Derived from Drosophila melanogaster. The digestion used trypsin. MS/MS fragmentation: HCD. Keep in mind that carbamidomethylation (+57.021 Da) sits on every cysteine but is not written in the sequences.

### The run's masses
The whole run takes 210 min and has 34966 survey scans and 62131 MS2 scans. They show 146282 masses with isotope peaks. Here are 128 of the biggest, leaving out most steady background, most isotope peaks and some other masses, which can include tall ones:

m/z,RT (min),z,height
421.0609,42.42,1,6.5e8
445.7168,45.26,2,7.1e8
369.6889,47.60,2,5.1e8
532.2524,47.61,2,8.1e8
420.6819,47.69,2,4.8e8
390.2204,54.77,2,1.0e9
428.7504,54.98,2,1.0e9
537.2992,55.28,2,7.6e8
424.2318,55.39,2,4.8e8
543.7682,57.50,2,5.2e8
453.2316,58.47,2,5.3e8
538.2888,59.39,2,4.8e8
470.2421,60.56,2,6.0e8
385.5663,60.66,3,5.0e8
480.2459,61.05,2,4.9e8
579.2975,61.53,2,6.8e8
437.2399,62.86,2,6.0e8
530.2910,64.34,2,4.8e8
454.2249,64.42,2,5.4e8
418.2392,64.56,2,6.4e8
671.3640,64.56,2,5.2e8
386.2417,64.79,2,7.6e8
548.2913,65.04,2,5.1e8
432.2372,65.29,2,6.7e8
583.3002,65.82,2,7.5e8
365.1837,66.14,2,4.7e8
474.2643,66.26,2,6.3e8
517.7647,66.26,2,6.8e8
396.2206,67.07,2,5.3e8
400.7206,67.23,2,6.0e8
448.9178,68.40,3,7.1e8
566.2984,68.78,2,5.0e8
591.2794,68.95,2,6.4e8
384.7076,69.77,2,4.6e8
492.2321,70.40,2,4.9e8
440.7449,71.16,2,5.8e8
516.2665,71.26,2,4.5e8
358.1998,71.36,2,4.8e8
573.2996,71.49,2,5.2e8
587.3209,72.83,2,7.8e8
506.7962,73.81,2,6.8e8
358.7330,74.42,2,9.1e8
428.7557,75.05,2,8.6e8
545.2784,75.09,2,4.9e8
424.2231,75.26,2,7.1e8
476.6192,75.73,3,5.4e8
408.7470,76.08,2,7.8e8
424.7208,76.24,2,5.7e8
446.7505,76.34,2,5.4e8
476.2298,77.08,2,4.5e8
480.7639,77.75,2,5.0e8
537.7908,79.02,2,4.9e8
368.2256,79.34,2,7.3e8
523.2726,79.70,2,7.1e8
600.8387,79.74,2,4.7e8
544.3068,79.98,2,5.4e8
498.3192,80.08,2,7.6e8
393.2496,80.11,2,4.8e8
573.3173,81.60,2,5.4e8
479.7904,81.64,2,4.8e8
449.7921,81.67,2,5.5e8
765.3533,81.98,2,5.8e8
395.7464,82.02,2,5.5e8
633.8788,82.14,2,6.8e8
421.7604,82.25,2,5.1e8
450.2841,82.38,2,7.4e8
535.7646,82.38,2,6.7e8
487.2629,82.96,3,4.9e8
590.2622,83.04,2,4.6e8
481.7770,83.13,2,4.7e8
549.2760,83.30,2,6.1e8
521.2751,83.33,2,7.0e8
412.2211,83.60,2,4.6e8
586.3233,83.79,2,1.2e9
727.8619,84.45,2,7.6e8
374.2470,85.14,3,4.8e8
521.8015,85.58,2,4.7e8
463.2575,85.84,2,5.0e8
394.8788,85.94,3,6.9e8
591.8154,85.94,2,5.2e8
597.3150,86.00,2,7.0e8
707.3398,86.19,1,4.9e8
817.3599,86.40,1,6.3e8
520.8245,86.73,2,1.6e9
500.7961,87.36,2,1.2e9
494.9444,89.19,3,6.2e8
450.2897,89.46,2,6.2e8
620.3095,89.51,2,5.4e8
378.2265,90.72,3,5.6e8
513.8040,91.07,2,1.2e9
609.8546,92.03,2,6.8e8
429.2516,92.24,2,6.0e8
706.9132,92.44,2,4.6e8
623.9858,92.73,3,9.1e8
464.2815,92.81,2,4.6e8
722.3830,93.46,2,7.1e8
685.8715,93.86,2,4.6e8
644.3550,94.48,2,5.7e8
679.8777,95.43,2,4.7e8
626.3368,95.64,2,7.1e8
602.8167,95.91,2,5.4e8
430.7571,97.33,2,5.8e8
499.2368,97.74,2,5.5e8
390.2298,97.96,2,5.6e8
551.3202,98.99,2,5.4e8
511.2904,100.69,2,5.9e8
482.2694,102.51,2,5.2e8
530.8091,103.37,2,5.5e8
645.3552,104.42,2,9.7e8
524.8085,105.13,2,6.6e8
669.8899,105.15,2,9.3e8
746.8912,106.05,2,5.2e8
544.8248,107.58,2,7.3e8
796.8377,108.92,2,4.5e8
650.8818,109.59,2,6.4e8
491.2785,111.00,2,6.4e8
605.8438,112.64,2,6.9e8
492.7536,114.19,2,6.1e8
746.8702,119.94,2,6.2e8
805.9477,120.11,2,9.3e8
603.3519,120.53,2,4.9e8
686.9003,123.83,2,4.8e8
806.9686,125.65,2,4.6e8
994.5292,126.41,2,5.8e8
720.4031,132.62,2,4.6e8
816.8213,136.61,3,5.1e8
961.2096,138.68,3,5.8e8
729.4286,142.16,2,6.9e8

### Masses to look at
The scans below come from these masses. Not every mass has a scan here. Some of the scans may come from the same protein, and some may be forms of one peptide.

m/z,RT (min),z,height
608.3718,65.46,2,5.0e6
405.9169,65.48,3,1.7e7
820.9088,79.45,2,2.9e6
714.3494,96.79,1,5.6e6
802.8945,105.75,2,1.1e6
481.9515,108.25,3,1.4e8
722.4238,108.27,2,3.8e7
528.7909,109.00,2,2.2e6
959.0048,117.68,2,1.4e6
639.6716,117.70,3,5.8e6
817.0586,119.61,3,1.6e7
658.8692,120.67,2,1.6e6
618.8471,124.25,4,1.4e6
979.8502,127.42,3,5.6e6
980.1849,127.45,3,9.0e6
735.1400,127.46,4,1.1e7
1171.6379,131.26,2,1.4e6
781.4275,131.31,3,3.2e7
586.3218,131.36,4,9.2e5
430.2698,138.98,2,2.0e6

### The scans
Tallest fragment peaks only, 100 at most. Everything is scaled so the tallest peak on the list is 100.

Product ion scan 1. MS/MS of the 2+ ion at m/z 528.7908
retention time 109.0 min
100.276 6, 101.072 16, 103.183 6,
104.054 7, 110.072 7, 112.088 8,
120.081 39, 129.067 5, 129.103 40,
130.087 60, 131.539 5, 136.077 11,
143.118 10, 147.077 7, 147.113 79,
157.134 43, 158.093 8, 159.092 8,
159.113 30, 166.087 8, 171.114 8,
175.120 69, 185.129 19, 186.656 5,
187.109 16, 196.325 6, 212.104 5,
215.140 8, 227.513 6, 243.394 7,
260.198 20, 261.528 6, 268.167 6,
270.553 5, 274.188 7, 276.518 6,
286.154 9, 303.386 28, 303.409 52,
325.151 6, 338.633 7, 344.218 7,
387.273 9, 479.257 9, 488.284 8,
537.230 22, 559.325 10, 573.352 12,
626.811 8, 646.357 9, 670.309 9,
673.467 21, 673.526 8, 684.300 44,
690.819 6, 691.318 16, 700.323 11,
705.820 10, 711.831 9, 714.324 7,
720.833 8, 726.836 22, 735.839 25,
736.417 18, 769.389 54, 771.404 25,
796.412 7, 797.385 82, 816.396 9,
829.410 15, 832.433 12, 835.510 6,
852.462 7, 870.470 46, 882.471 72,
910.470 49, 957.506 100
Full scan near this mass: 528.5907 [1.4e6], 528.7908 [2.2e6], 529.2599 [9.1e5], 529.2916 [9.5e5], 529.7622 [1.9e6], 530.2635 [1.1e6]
Matched peaks:
  120.08 immonium F
  129.10 y1-18
  130.09 y1-17
  147.11 y1
  159.11 a2
  187.11 b2
  260.20 y2
  268.17 b3-18
  479.26 y8^2
  537.23 b5
  684.30 b6
  769.39 a7
  771.40 y6
  797.39 b7
  852.46 y7-18
  870.47 y7
  882.47 a8
  910.47 b8
  957.51 y8
Candidate: VSVNDFIIK with a sodium ion in place of a proton (+21.982 Da) (unlocalised) 0.90
Source protein: dihydrolipoyllysine-residue acetyltransferase (Dlat, Q9VM14)

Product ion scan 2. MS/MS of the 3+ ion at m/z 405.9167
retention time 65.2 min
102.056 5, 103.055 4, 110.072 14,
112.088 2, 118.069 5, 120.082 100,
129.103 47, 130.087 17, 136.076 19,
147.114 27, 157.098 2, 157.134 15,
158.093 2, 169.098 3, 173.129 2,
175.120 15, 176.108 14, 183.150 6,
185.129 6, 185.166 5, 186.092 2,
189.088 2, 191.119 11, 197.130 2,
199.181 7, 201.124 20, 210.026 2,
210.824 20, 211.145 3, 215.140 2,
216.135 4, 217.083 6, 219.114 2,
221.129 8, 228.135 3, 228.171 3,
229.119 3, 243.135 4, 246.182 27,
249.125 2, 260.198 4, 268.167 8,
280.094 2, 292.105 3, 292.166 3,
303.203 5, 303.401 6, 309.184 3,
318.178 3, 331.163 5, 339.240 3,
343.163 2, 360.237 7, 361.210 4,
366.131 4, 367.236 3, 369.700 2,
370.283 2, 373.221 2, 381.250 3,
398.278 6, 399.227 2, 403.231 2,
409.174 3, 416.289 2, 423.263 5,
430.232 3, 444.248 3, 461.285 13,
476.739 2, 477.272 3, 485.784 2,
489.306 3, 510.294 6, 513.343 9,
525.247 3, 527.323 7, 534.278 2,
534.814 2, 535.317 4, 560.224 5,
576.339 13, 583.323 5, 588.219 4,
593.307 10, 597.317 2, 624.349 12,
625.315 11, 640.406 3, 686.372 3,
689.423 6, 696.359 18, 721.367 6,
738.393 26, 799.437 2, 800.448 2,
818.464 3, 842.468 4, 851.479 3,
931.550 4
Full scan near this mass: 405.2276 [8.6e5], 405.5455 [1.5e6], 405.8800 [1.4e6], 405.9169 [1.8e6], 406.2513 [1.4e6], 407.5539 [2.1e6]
Matched peaks:
  102.06 immonium E
  129.10 y1-18
  130.09 y1-17
  147.11 y1
  169.10 b2-17
  228.17 y2-18
  246.18 y2
  268.17 b3-17
  331.16 int SKD
  361.21 y3
  370.28 a4
  381.25 b4-17
  398.28 b4
  399.23 int GVLE
  430.23 int SKDV
  444.25 int ISKD
  477.27 b9-17^2
  485.78 b9^2
  489.31 y4
  510.29 b5-17
  527.32 b5
  535.32 b10^2
  576.34 y5
  640.41 b6
  689.42 y6
  800.45 y7-18
  818.46 y7
  931.55 y8
Candidate: KGVLEISKDVK 0.99
Source protein: dihydrolipoyllysine-residue acetyltransferase (Dlat, Q9VM14)

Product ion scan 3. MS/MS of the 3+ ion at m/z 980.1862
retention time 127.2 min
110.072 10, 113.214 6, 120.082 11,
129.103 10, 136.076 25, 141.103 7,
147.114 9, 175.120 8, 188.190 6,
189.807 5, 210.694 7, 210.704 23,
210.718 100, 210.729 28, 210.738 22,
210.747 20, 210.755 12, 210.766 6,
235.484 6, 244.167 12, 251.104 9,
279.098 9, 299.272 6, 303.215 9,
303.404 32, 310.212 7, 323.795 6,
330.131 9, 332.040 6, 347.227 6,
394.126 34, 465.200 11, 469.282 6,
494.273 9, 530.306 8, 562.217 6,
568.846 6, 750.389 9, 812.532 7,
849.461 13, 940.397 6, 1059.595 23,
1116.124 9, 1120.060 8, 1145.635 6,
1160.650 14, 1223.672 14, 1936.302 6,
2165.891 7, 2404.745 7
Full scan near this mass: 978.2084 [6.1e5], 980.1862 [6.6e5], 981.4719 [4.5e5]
Matched peaks:
  120.08 immonium F
  129.10 y1-18
  136.08 immonium Y
  147.11 y1
  251.10 a2
  279.10 b2
  303.22 y2
  310.21 int PIV
  330.13 int DDV
  394.13 b3
  530.31 y9^2
  750.39 y6
  849.46 y7
  1059.60 y9
  1116.12 y21^2
  1160.65 y10
Candidate: YDDVDVSVAVSTDKGLITPIVFNADRK as its M+1 isotope 0.90
Source protein: dihydrolipoyllysine-residue acetyltransferase (Dlat, Q9VM14)

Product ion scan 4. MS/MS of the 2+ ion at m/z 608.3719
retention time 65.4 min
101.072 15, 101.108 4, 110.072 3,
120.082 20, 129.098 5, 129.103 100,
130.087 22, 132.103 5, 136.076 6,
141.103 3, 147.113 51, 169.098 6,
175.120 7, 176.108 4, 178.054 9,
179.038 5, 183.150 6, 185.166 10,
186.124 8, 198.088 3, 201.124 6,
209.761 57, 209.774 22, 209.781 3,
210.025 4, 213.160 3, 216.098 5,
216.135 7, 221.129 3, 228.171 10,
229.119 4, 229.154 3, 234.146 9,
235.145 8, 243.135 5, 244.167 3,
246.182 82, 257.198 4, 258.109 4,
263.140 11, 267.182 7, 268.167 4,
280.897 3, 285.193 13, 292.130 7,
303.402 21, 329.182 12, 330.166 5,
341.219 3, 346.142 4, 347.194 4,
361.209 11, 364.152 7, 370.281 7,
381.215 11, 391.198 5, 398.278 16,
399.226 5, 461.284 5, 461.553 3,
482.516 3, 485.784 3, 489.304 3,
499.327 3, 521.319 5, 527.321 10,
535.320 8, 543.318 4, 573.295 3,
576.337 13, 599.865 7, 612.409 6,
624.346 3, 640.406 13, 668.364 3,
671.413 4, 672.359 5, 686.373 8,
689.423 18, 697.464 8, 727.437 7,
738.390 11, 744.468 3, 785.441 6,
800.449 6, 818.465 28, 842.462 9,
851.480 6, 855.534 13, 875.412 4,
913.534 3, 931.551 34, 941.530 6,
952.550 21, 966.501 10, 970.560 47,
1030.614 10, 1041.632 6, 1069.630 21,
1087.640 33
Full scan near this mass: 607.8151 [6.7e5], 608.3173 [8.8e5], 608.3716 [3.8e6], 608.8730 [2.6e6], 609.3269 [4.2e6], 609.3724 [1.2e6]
Same neutral mass as scan 2, in a different charge state and at about the same time. Recurring here: scan 2's y1, y2, y3, y4, y5, y6, y7 and y8.
Matched peaks:
  101.11 a1
  129.10 y1-18
  130.09 y1-17
  147.11 y1
  169.10 b2-17
  185.17 int VL-28
  186.12 b2
  201.12 int IS
  213.16 int VL
  216.14 int SK
  228.17 y2-18
  229.15 y2-17
  243.14 int LE
  246.18 y2
  257.20 a3
  267.18 b3-18
  268.17 b3-17
  285.19 b3
  330.17 int EIS
  361.21 y3
  370.28 a4
  398.28 b4
  399.23 int GVLE
  485.78 b9^2
  489.30 y4
  499.33 a5
  527.32 b5
  535.32 b10^2
  576.34 y5
  612.41 a6
  640.41 b6
  671.41 y6-18
  689.42 y6
  727.44 b7
  800.45 y7-18
  818.47 y7
  855.53 b8
  913.53 y8-18
  931.55 y8
  952.55 b9-18
  970.56 b9
  1030.61 y9
  1041.63 a10
  1069.63 b10
  1087.64 y10
Candidate: KGVLEISKDVK 0.99
Source protein: dihydrolipoyllysine-residue acetyltransferase (Dlat, Q9VM14)
Apparently also in the isolation window: FTDINYTGKR, 2+, precursor 607.81. Ions: y1 175.12, b3 364.15, y4 461.28, y5 624.35, y6 738.39, y7 851.48, y8 966.50

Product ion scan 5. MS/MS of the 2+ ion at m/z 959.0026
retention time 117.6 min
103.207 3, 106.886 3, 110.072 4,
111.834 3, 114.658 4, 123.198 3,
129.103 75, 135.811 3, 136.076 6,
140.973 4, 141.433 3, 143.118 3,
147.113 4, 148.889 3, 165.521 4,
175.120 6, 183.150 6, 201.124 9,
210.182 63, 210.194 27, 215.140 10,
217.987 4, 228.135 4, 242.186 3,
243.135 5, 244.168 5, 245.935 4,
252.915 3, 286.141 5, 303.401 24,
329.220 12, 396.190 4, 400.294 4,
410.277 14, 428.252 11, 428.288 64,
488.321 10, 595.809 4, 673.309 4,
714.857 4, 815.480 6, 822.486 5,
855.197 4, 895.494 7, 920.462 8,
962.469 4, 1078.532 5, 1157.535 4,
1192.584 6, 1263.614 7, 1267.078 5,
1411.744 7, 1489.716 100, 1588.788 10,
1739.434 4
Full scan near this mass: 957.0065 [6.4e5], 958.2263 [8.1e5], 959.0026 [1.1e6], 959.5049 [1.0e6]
Matched peaks:
  175.12 y1
  201.12 b2
  242.19 int LK
  329.22 b3
  400.29 a4
  410.28 b4-18
  428.29 b4
  488.32 y4
  920.46 y7
  1078.53 y9
  1192.58 y10
  1263.61 y11
  1489.72 y13
  1588.79 y14
Candidate: SLKVPEANSAWMDTVIR 0.99
Source protein: dihydrolipoyllysine-residue acetyltransferase (Dlat, Q9VM14)

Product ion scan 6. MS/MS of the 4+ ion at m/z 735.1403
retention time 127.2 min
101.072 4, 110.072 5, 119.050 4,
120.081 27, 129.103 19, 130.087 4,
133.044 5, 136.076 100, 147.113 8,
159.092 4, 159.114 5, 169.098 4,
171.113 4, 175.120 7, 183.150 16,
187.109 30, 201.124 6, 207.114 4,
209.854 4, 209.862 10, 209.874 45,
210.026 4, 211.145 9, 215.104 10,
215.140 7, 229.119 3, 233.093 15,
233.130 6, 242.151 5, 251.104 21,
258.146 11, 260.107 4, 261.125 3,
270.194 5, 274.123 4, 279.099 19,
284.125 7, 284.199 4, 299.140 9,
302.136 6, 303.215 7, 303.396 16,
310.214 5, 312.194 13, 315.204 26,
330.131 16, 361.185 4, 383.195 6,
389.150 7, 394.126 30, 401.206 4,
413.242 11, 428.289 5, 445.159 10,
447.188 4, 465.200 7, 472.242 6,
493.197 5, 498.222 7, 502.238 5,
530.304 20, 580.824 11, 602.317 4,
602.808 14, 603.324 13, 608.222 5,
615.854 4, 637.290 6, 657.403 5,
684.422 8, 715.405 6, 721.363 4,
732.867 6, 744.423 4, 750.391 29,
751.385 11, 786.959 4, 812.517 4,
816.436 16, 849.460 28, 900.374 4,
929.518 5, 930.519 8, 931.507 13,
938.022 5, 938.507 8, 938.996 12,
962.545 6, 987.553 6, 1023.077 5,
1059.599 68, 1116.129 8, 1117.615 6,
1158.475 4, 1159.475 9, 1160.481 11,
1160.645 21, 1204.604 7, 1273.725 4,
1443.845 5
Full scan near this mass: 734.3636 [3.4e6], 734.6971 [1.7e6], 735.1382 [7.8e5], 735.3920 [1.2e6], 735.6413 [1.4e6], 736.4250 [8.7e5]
Matched peaks:
  120.08 immonium F
  129.10 y1-18
  130.09 y1-17
  136.08 immonium Y
  147.11 y1
  159.11 int VS-28
  169.10 int VS-18
  171.11 int VA
  183.15 int PI-28
  187.11 int VS
  211.15 int PI
  215.10 int DV
  215.14 int IT
  251.10 a2
  258.15 int SVA
  279.10 b2
  284.13 int DVS-18
  284.20 int GLI
  302.14 int DVS
  303.22 y2
  310.21 int PIV
  312.19 int ITP
  330.13 int DDV
  394.13 b3
  401.21 int VDVS
  445.16 int DDVD
  465.20 a4
  493.20 b4
  530.30 y9^2
  580.82 y10^2
  603.32 y5
  608.22 b5
  715.41 y20^3
  744.42 y21^3
  750.39 y6
  849.46 y7
  929.52 y17-17^2
  938.02 y17^2
  962.55 y8
  987.55 y18^2
  1023.08 y19^2
  1059.60 y9
  1116.13 y21^2
  1160.65 y10
  1273.73 y11
  1443.85 y13
Candidate: YDDVDVSVAVSTDKGLITPIVFNADRK 0.99
Source protein: dihydrolipoyllysine-residue acetyltransferase (Dlat, Q9VM14)
Apparently also in the isolation window: WELQDQDGADIICVEIPAK, 3+, precursor 734.03. Ions: y3 315.20, y4 428.29, y7 816.44, b10 1158.48

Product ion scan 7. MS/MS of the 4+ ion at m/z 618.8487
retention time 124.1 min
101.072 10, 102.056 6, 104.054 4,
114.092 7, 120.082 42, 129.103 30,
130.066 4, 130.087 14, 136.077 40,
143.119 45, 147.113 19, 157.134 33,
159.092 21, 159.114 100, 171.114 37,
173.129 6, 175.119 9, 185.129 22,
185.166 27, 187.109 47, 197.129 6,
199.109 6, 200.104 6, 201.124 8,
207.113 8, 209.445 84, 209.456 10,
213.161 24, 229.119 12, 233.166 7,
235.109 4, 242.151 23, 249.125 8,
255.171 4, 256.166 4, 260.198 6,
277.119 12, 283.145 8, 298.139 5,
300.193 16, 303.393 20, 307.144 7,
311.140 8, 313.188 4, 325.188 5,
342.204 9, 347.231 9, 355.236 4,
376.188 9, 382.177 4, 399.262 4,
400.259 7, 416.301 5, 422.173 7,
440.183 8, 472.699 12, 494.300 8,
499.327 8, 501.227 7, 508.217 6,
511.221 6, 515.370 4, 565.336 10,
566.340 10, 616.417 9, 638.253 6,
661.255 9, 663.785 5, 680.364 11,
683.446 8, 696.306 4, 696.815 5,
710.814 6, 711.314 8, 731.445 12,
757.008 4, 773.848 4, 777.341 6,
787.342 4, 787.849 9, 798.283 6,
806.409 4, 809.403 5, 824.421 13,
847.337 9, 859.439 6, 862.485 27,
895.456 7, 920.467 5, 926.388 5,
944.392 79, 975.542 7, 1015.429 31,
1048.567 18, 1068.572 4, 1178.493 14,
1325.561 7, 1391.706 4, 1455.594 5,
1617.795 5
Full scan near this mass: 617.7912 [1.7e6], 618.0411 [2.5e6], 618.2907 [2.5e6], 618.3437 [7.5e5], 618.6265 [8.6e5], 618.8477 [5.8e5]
Matched peaks:
  102.06 immonium E
  104.05 immonium M
  129.10 y1-18
  130.09 y1-17
  143.12 a2
  147.11 y1
  159.09 immonium W
  171.11 b2
  242.15 b3
  256.17 int AIA
  298.14 int PEA
  355.24 b4
  400.26 int ASLK
  416.30 y3
  515.37 y4
  616.42 y5
  731.45 y6
  809.40 y14^2
  862.49 y7
  1048.57 y8
  1391.71 y12
Candidate: AVAIASLKVPEANSAWMDTVIRK as its M+2 isotope 0.98
Source protein: dihydrolipoyllysine-residue acetyltransferase (Dlat, Q9VM14)

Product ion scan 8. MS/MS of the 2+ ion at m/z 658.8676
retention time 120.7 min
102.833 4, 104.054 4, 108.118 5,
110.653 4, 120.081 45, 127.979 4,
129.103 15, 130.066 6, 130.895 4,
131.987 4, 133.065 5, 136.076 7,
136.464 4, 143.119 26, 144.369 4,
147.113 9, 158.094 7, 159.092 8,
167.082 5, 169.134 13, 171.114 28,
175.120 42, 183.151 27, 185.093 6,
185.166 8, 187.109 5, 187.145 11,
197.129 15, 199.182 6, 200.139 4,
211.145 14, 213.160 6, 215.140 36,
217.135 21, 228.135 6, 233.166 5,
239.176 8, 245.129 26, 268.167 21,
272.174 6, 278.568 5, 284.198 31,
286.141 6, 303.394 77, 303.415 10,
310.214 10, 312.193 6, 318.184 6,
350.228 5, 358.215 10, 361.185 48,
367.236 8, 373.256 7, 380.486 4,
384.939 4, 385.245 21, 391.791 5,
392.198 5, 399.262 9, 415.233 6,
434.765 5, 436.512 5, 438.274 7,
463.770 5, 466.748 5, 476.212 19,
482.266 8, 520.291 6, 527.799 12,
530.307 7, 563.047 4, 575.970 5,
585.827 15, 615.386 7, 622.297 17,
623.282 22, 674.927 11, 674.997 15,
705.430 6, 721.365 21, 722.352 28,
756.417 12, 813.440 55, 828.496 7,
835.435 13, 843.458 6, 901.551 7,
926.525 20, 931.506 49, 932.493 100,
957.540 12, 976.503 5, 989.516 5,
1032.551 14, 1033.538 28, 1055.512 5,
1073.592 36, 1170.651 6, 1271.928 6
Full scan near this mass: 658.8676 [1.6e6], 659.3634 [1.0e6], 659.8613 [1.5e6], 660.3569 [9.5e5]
Matched peaks:
  120.08 immonium F
  143.12 a2
  158.09 y1-17
  171.11 b2
  175.12 y1
  284.20 b3
  310.21 int PIV
  312.19 int ITP
  361.19 y3
  367.24 b4-18
  385.25 b4
  466.75 y8^2
  476.21 y4
  623.28 y5
  722.35 y6
  835.44 y7
  932.49 y8
  1033.54 y9
Candidate: GLITPIVFN(+0.98)ADR 0.99
Source protein: dihydrolipoyllysine-residue acetyltransferase (Dlat, Q9VM14)

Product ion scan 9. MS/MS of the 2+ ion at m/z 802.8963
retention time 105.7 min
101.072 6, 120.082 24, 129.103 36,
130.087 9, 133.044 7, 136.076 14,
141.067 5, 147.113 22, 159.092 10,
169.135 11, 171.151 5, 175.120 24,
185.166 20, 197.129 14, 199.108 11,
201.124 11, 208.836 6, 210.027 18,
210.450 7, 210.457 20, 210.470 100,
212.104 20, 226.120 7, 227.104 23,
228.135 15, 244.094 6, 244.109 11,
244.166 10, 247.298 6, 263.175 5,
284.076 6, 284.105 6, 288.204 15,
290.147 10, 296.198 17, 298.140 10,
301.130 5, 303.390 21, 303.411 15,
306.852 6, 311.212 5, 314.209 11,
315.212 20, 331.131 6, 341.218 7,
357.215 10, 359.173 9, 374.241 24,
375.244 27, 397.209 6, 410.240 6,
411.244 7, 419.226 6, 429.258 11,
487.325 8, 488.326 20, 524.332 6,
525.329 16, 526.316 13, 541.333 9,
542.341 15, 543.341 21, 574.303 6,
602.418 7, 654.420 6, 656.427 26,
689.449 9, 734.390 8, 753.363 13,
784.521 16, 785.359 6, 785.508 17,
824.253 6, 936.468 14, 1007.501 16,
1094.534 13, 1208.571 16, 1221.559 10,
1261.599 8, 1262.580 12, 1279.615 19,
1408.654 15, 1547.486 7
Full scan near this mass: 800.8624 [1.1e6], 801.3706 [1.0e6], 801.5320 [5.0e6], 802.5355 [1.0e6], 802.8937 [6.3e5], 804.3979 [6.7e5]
Matched peaks:
  159.09 immonium W
  169.14 a2
  175.12 y1
  197.13 b2
  288.20 y2
  296.20 int TVI-18
  298.14 int PEA
  314.21 int TVI
  397.21 b4
  488.33 y4
  753.36 y13^2
  936.47 y7
  1007.50 y8
  1094.53 y9
  1208.57 y10
  1261.60 y11-18
  1262.58 y11-17
  1279.62 y11
  1408.65 y12
Candidate: VPEANSAWM(+15.99)DTVIR 0.90; else VPEANSAW(+15.99)MDTVIR 0.10
The site of the modification is ambiguous.
Source protein: dihydrolipoyllysine-residue acetyltransferase (Dlat, Q9VM14)

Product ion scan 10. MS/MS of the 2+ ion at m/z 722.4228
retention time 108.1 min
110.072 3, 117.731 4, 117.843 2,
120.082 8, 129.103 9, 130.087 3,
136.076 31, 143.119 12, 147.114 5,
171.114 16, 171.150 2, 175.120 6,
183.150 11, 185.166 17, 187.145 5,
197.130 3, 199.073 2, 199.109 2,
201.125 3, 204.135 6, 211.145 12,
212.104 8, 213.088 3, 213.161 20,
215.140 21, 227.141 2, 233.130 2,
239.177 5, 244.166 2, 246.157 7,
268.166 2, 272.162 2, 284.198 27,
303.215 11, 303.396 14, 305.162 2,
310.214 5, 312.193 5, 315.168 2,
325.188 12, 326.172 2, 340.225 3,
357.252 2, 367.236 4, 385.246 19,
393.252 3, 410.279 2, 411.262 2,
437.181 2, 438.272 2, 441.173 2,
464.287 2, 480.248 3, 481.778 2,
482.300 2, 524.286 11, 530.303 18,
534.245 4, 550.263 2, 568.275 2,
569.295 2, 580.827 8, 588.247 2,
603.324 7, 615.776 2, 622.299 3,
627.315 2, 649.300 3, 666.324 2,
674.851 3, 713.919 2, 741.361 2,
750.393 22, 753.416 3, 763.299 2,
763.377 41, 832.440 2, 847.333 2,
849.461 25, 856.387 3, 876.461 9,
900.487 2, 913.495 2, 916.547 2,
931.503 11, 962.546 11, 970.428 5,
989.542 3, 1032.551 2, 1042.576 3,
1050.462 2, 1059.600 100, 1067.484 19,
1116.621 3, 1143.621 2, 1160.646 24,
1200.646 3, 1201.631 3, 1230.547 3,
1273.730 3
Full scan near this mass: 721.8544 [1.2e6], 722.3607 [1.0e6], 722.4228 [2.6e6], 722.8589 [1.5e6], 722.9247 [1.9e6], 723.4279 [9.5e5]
Compared with scan 6, this peptide measures about 1493.70 Da lighter. Shared peaks include scan 6's y6, y7, y8, y9, y9^2, y10, y10^2 and y11.
Matched peaks:
  120.08 immonium F
  129.10 y1-18
  130.09 y1-17
  143.12 a2
  147.11 y1
  171.11 b2
  183.15 int PI-28
  185.17 int IV-28
  187.15 int IT-28
  197.13 int IT-18
  199.11 int TP
  211.15 int PI
  213.16 int IV
  215.14 int IT
  284.20 b3
  303.22 y2
  310.21 int PIV
  312.19 int ITP
  357.25 a4
  367.24 b4-18
  385.25 b4
  411.26 int TPIV
  464.29 b5-18
  481.78 y8^2
  482.30 b5
  530.30 y9^2
  580.83 y10^2
  603.32 y5
  750.39 y6
  832.44 y7-17
  849.46 y7
  962.55 y8
  1042.58 y9-17
  1059.60 y9
  1143.62 y10-17
  1160.65 y10
  1273.73 y11
Candidate: GLITPIVFNADRK 0.99
Source protein: dihydrolipoyllysine-residue acetyltransferase (Dlat, Q9VM14)

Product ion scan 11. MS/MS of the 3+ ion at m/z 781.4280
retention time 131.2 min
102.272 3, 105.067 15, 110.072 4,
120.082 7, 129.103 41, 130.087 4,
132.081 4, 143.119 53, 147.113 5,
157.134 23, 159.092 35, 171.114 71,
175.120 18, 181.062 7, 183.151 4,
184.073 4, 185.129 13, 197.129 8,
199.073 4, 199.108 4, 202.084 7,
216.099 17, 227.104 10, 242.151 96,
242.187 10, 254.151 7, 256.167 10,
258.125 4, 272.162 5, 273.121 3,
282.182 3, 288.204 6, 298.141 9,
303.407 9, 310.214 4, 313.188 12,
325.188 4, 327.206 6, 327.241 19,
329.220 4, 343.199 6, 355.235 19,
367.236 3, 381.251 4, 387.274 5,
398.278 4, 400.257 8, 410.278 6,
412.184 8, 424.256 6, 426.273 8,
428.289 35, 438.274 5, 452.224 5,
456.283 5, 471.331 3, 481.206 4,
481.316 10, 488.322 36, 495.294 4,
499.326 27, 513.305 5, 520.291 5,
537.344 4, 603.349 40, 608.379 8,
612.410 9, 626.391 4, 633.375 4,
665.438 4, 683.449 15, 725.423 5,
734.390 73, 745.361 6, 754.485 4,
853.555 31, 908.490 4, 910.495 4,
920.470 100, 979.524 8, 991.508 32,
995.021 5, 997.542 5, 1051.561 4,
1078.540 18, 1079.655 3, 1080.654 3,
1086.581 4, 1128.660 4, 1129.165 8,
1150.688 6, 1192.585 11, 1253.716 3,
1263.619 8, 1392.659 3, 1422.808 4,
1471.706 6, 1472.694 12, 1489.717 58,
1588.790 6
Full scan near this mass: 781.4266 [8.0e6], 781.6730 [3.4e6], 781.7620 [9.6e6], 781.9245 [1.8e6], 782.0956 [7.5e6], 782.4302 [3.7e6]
Relative to scan 5, the neutral mass is about 425.27 Da heavier. The peaks in common include that scan's y1, y4, y7, y9, y10, y11, y13 and y14. Moved by the same mass: that scan's b2 to 626.39 (b7 here), b3 to 754.49 (b8 here), b4 to 853.56 (b9 here).
Matched peaks:
  143.12 a2
  157.13 int AI-28
  159.09 immonium W
  171.11 b2
  175.12 y1
  184.07 int NS-18
  185.13 int AI
  197.13 int VP
  199.11 int PE-28
  202.08 int NS
  227.10 int PE
  242.15 b3
  242.19 int LK
  254.15 int IAS-18
  256.17 int AIA
  258.13 int AW
  272.16 int IAS
  273.12 int ANS
  288.20 y2
  298.14 int PEA
  327.24 a4
  329.22 int SLK
  343.20 int AIAS
  355.24 b4
  387.27 y3
  398.28 a5
  400.26 int ASLK
  412.18 int PEAN
  426.27 b5
  428.29 int SLKV
  452.22 y7-17^2
  488.32 y4
  495.29 b6-18
  513.31 b6
  603.35 y5
  608.38 b7-18
  626.39 b7
  734.39 y6
  745.36 y13^2
  754.49 b8
  853.56 b9
  920.47 y7
  991.51 y8
  1078.54 y9
  1079.66 b11
  1080.65 b11 13C
  1086.58 y20^2
  1150.69 b12
  1192.59 y10
  1263.62 y11
  1392.66 y12
  1422.81 b15
  1471.71 y13-18
  1472.69 y13-17
  1489.72 y13
  1588.79 y14
Candidate: AVAIASLKVPEANSAWMDTVIR 0.99
Source protein: dihydrolipoyllysine-residue acetyltransferase (Dlat, Q9VM14)

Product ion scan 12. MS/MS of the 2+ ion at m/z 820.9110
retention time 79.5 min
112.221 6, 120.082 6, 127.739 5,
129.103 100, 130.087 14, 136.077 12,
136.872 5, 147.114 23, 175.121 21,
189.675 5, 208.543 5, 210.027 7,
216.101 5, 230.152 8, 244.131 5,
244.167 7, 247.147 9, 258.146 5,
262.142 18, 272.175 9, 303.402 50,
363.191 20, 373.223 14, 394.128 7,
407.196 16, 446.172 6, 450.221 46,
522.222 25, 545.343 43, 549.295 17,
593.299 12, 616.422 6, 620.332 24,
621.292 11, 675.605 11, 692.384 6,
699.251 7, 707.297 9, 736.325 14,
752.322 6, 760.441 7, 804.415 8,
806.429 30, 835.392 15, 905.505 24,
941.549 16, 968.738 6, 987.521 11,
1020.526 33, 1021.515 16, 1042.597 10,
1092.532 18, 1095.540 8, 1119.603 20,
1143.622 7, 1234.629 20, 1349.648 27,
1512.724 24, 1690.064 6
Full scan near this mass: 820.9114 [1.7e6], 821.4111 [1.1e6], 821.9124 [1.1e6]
Matched peaks:
  129.10 y1-18
  130.09 y1-17
  136.08 immonium Y
  147.11 y1
  244.13 y2-18
  258.15 int SVA
  262.14 y2
  363.19 y3
  394.13 int YDD
  407.20 b3
  450.22 y4
  522.22 b4
  549.30 y5
  593.30 a5
  620.33 y6
  621.29 b5
  736.33 b6
  806.43 y8
  835.39 b7
  905.51 y9
  1020.53 y10
  1092.53 b10
  1119.60 y11
  1234.63 y12
  1349.65 y13
  1512.72 y14
Candidate: KYDDVDVSVAVSTDK 0.99
Source protein: dihydrolipoyllysine-residue acetyltransferase (Dlat, Q9VM14)

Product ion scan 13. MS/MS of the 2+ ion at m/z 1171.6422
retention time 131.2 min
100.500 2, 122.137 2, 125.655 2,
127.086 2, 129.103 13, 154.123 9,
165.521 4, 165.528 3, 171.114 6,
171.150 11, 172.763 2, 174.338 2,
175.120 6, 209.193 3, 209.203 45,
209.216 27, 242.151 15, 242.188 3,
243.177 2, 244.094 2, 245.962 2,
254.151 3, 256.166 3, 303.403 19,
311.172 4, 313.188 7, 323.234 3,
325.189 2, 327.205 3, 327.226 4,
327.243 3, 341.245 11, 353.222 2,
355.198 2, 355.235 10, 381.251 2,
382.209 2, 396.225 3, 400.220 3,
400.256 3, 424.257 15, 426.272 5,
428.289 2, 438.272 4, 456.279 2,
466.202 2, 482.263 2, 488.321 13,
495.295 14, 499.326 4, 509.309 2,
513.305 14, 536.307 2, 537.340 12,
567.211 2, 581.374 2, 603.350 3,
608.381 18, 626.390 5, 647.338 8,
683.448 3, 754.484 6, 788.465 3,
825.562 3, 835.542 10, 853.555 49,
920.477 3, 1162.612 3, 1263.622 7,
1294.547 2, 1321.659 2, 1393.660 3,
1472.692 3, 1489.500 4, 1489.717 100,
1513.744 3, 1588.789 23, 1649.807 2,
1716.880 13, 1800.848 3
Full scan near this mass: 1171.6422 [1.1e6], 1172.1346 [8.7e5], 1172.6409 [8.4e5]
Same neutral mass as scan 11, at another charge and at about the same time. The peaks in common include that scan's b9, y1, y4, y5, y7, y11, y13 and y14.
Matched peaks:
  171.11 b2
  175.12 y1
  242.15 b3
  242.19 int LK
  256.17 int AIA
  327.24 a4
  355.24 b4
  400.26 int ASLK
  426.27 b5
  428.29 int SLKV
  488.32 y4
  495.30 b6-18
  513.31 b6
  603.35 y5
  608.38 b7-18
  626.39 b7
  754.48 b8
  825.56 a9
  835.54 b9-18
  853.56 b9
  920.48 y7
  1263.62 y11
  1472.69 y13-17
  1489.72 y13
  1588.79 y14
  1716.88 y15
Candidate: AVAIASLKVPEANSAWMDTVIR 0.99
Source protein: dihydrolipoyllysine-residue acetyltransferase (Dlat, Q9VM14)

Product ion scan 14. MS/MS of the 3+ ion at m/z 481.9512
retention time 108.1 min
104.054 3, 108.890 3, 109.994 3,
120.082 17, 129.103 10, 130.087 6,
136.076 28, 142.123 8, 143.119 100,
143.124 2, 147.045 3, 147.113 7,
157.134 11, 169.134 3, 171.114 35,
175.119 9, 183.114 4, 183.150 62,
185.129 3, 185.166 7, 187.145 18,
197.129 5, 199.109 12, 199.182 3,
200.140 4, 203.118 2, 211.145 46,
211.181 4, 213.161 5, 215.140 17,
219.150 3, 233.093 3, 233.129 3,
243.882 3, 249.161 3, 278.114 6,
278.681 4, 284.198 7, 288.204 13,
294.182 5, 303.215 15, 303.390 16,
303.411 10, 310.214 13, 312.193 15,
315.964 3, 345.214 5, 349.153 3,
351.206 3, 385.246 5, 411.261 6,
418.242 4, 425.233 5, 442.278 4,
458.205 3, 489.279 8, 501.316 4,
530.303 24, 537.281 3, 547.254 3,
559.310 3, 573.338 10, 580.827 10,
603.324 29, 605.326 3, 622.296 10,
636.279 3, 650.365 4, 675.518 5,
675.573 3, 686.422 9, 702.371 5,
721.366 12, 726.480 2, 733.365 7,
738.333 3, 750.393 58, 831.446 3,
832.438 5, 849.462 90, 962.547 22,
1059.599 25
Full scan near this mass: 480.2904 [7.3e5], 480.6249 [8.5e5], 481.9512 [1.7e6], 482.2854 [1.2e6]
Same neutral mass as scan 10, in a different charge state and at about the same time. Recurring here: scan 10's y2, y5, y6, y7, y8, y9, y9^2 and y10^2.
Matched peaks:
  120.08 immonium F
  129.10 y1-18
  130.09 y1-17
  143.12 a2
  147.11 y1
  171.11 b2
  183.15 int PI-28
  185.17 int IV-28
  187.15 int IT-28
  197.13 int IT-18
  199.11 int TP
  211.15 int PI
  213.16 int IV
  215.14 int IT
  284.20 b3
  294.18 int ITP-18
  303.22 y2
  310.21 int PIV
  312.19 int ITP
  385.25 b4
  411.26 int TPIV
  418.24 y3
  425.23 y7^2
  489.28 y4
  530.30 y9^2
  580.83 y10^2
  603.32 y5
  733.37 y6-17
  750.39 y6
  831.45 y7-18
  832.44 y7-17
  849.46 y7
  962.55 y8
  1059.60 y9
Candidate: GLITPIVFNADRK 0.99
Source protein: dihydrolipoyllysine-residue acetyltransferase (Dlat, Q9VM14)

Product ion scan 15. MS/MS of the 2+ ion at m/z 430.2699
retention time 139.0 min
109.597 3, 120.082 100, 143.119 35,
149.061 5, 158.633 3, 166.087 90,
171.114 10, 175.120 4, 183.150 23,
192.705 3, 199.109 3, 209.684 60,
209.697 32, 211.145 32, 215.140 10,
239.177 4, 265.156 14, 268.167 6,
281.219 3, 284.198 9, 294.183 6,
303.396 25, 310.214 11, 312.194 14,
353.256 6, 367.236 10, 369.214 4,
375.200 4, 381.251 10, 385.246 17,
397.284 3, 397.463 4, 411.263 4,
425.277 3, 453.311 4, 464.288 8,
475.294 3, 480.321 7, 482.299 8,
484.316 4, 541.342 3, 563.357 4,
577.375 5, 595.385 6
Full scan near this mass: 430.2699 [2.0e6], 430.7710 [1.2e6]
Compared with scan 10, this peptide measures about 584.31 Da lighter. The peaks in common include that scan's b2, b3, b4 and b5. Moved by the same mass: scan 10's y6 to 166.09 (y1 here), y7 to 265.16 (y2 here), y9 to 475.29 (y4 here).
Matched peaks:
  120.08 immonium F
  143.12 a2
  166.09 y1
  171.11 b2
  183.15 int PI-28
  199.11 int TP
  211.15 int PI
  215.14 int IT
  265.16 y2
  284.20 b3
  294.18 int ITP-18
  310.21 int PIV
  312.19 int ITP
  367.24 b4-18
  385.25 b4
  411.26 int TPIV
  425.28 int LITP
  464.29 b5-18
  475.29 y4
  482.30 b5
  577.38 b6-18
  595.39 b6
Candidate: GLITPIVF 0.99
Source protein: dihydrolipoyllysine-residue acetyltransferase (Dlat, Q9VM14)

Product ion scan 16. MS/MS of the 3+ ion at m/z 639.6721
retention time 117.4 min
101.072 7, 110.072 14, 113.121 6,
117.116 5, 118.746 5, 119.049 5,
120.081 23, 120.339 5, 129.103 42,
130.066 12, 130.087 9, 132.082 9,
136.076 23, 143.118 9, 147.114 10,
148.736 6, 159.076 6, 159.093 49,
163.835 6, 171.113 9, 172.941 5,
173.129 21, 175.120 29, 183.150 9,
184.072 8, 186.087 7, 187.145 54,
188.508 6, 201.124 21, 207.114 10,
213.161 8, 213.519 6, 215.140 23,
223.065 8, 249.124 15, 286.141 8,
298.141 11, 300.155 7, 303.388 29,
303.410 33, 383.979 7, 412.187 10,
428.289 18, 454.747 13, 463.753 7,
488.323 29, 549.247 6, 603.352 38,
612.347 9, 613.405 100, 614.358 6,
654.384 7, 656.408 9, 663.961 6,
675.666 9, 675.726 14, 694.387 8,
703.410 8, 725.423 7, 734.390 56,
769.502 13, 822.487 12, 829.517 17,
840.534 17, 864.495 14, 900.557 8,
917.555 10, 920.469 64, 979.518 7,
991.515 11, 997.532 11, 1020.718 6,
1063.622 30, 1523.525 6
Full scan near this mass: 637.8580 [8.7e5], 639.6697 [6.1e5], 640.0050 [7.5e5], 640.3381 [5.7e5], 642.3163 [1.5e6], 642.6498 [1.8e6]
Same neutral mass as scan 5, in a different charge state and at about the same time. Shared peaks include that scan's b2, b4, y1, y4 and y7.
Matched peaks:
  159.09 immonium W
  173.13 a2
  175.12 y1
  201.12 b2
  298.14 int PEA
  412.19 int PEAN
  428.29 b4
  454.75 b9-18^2
  463.75 b9^2
  488.32 y4
  603.35 y5
  654.38 b6
  725.42 b7
  734.39 y6
  920.47 y7
  979.52 b10-18
  991.52 y8
  997.53 b10
Candidate: SLKVPEANSAWMDTVIR 0.99
Source protein: dihydrolipoyllysine-residue acetyltransferase (Dlat, Q9VM14)

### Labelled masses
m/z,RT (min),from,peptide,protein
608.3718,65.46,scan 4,KGVLEISKDVK,Dlat
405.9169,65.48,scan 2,KGVLEISKDVK,Dlat
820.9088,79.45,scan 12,KYDDVDVSVAVSTDK,Dlat
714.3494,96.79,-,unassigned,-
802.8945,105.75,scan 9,VPEANSAWM(+15.99)DTVIR (site uncertain),Dlat
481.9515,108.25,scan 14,GLITPIVFNADRK,Dlat
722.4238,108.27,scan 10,GLITPIVFNADRK,Dlat
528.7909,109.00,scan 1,"VSVNDFIIK, carrying a sodium ion in place of a proton (+21.982 Da) at an undetermined site",Dlat
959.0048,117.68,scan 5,SLKVPEANSAWMDTVIR,Dlat
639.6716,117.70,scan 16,SLKVPEANSAWMDTVIR,Dlat
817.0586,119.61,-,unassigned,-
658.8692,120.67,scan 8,GLITPIVFN(+0.98)ADR,Dlat
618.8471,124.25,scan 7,AVAIASLKVPEANSAWMDTVIRK as its M+2 isotope,Dlat
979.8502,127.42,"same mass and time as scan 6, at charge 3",YDDVDVSVAVSTDKGLITPIVFNADRK,Dlat
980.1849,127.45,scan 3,YDDVDVSVAVSTDKGLITPIVFNADRK as its M+1 isotope,Dlat
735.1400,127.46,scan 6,YDDVDVSVAVSTDKGLITPIVFNADRK,Dlat
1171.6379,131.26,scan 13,AVAIASLKVPEANSAWMDTVIR,Dlat
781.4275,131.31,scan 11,AVAIASLKVPEANSAWMDTVIR,Dlat
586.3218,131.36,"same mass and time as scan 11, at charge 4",AVAIASLKVPEANSAWMDTVIR,Dlat
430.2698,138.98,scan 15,GLITPIVF,Dlat

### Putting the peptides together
- Scans 1, 2, 3, 4, 5, 6, 7, 8, 9, 10, 11, 12, 13, 14, 15 and 16: 11 peptides of dihydrolipoyllysine-residue acetyltransferase (Dlat, Q9VM14). These scans cover residues 338-406 of its 512 residues.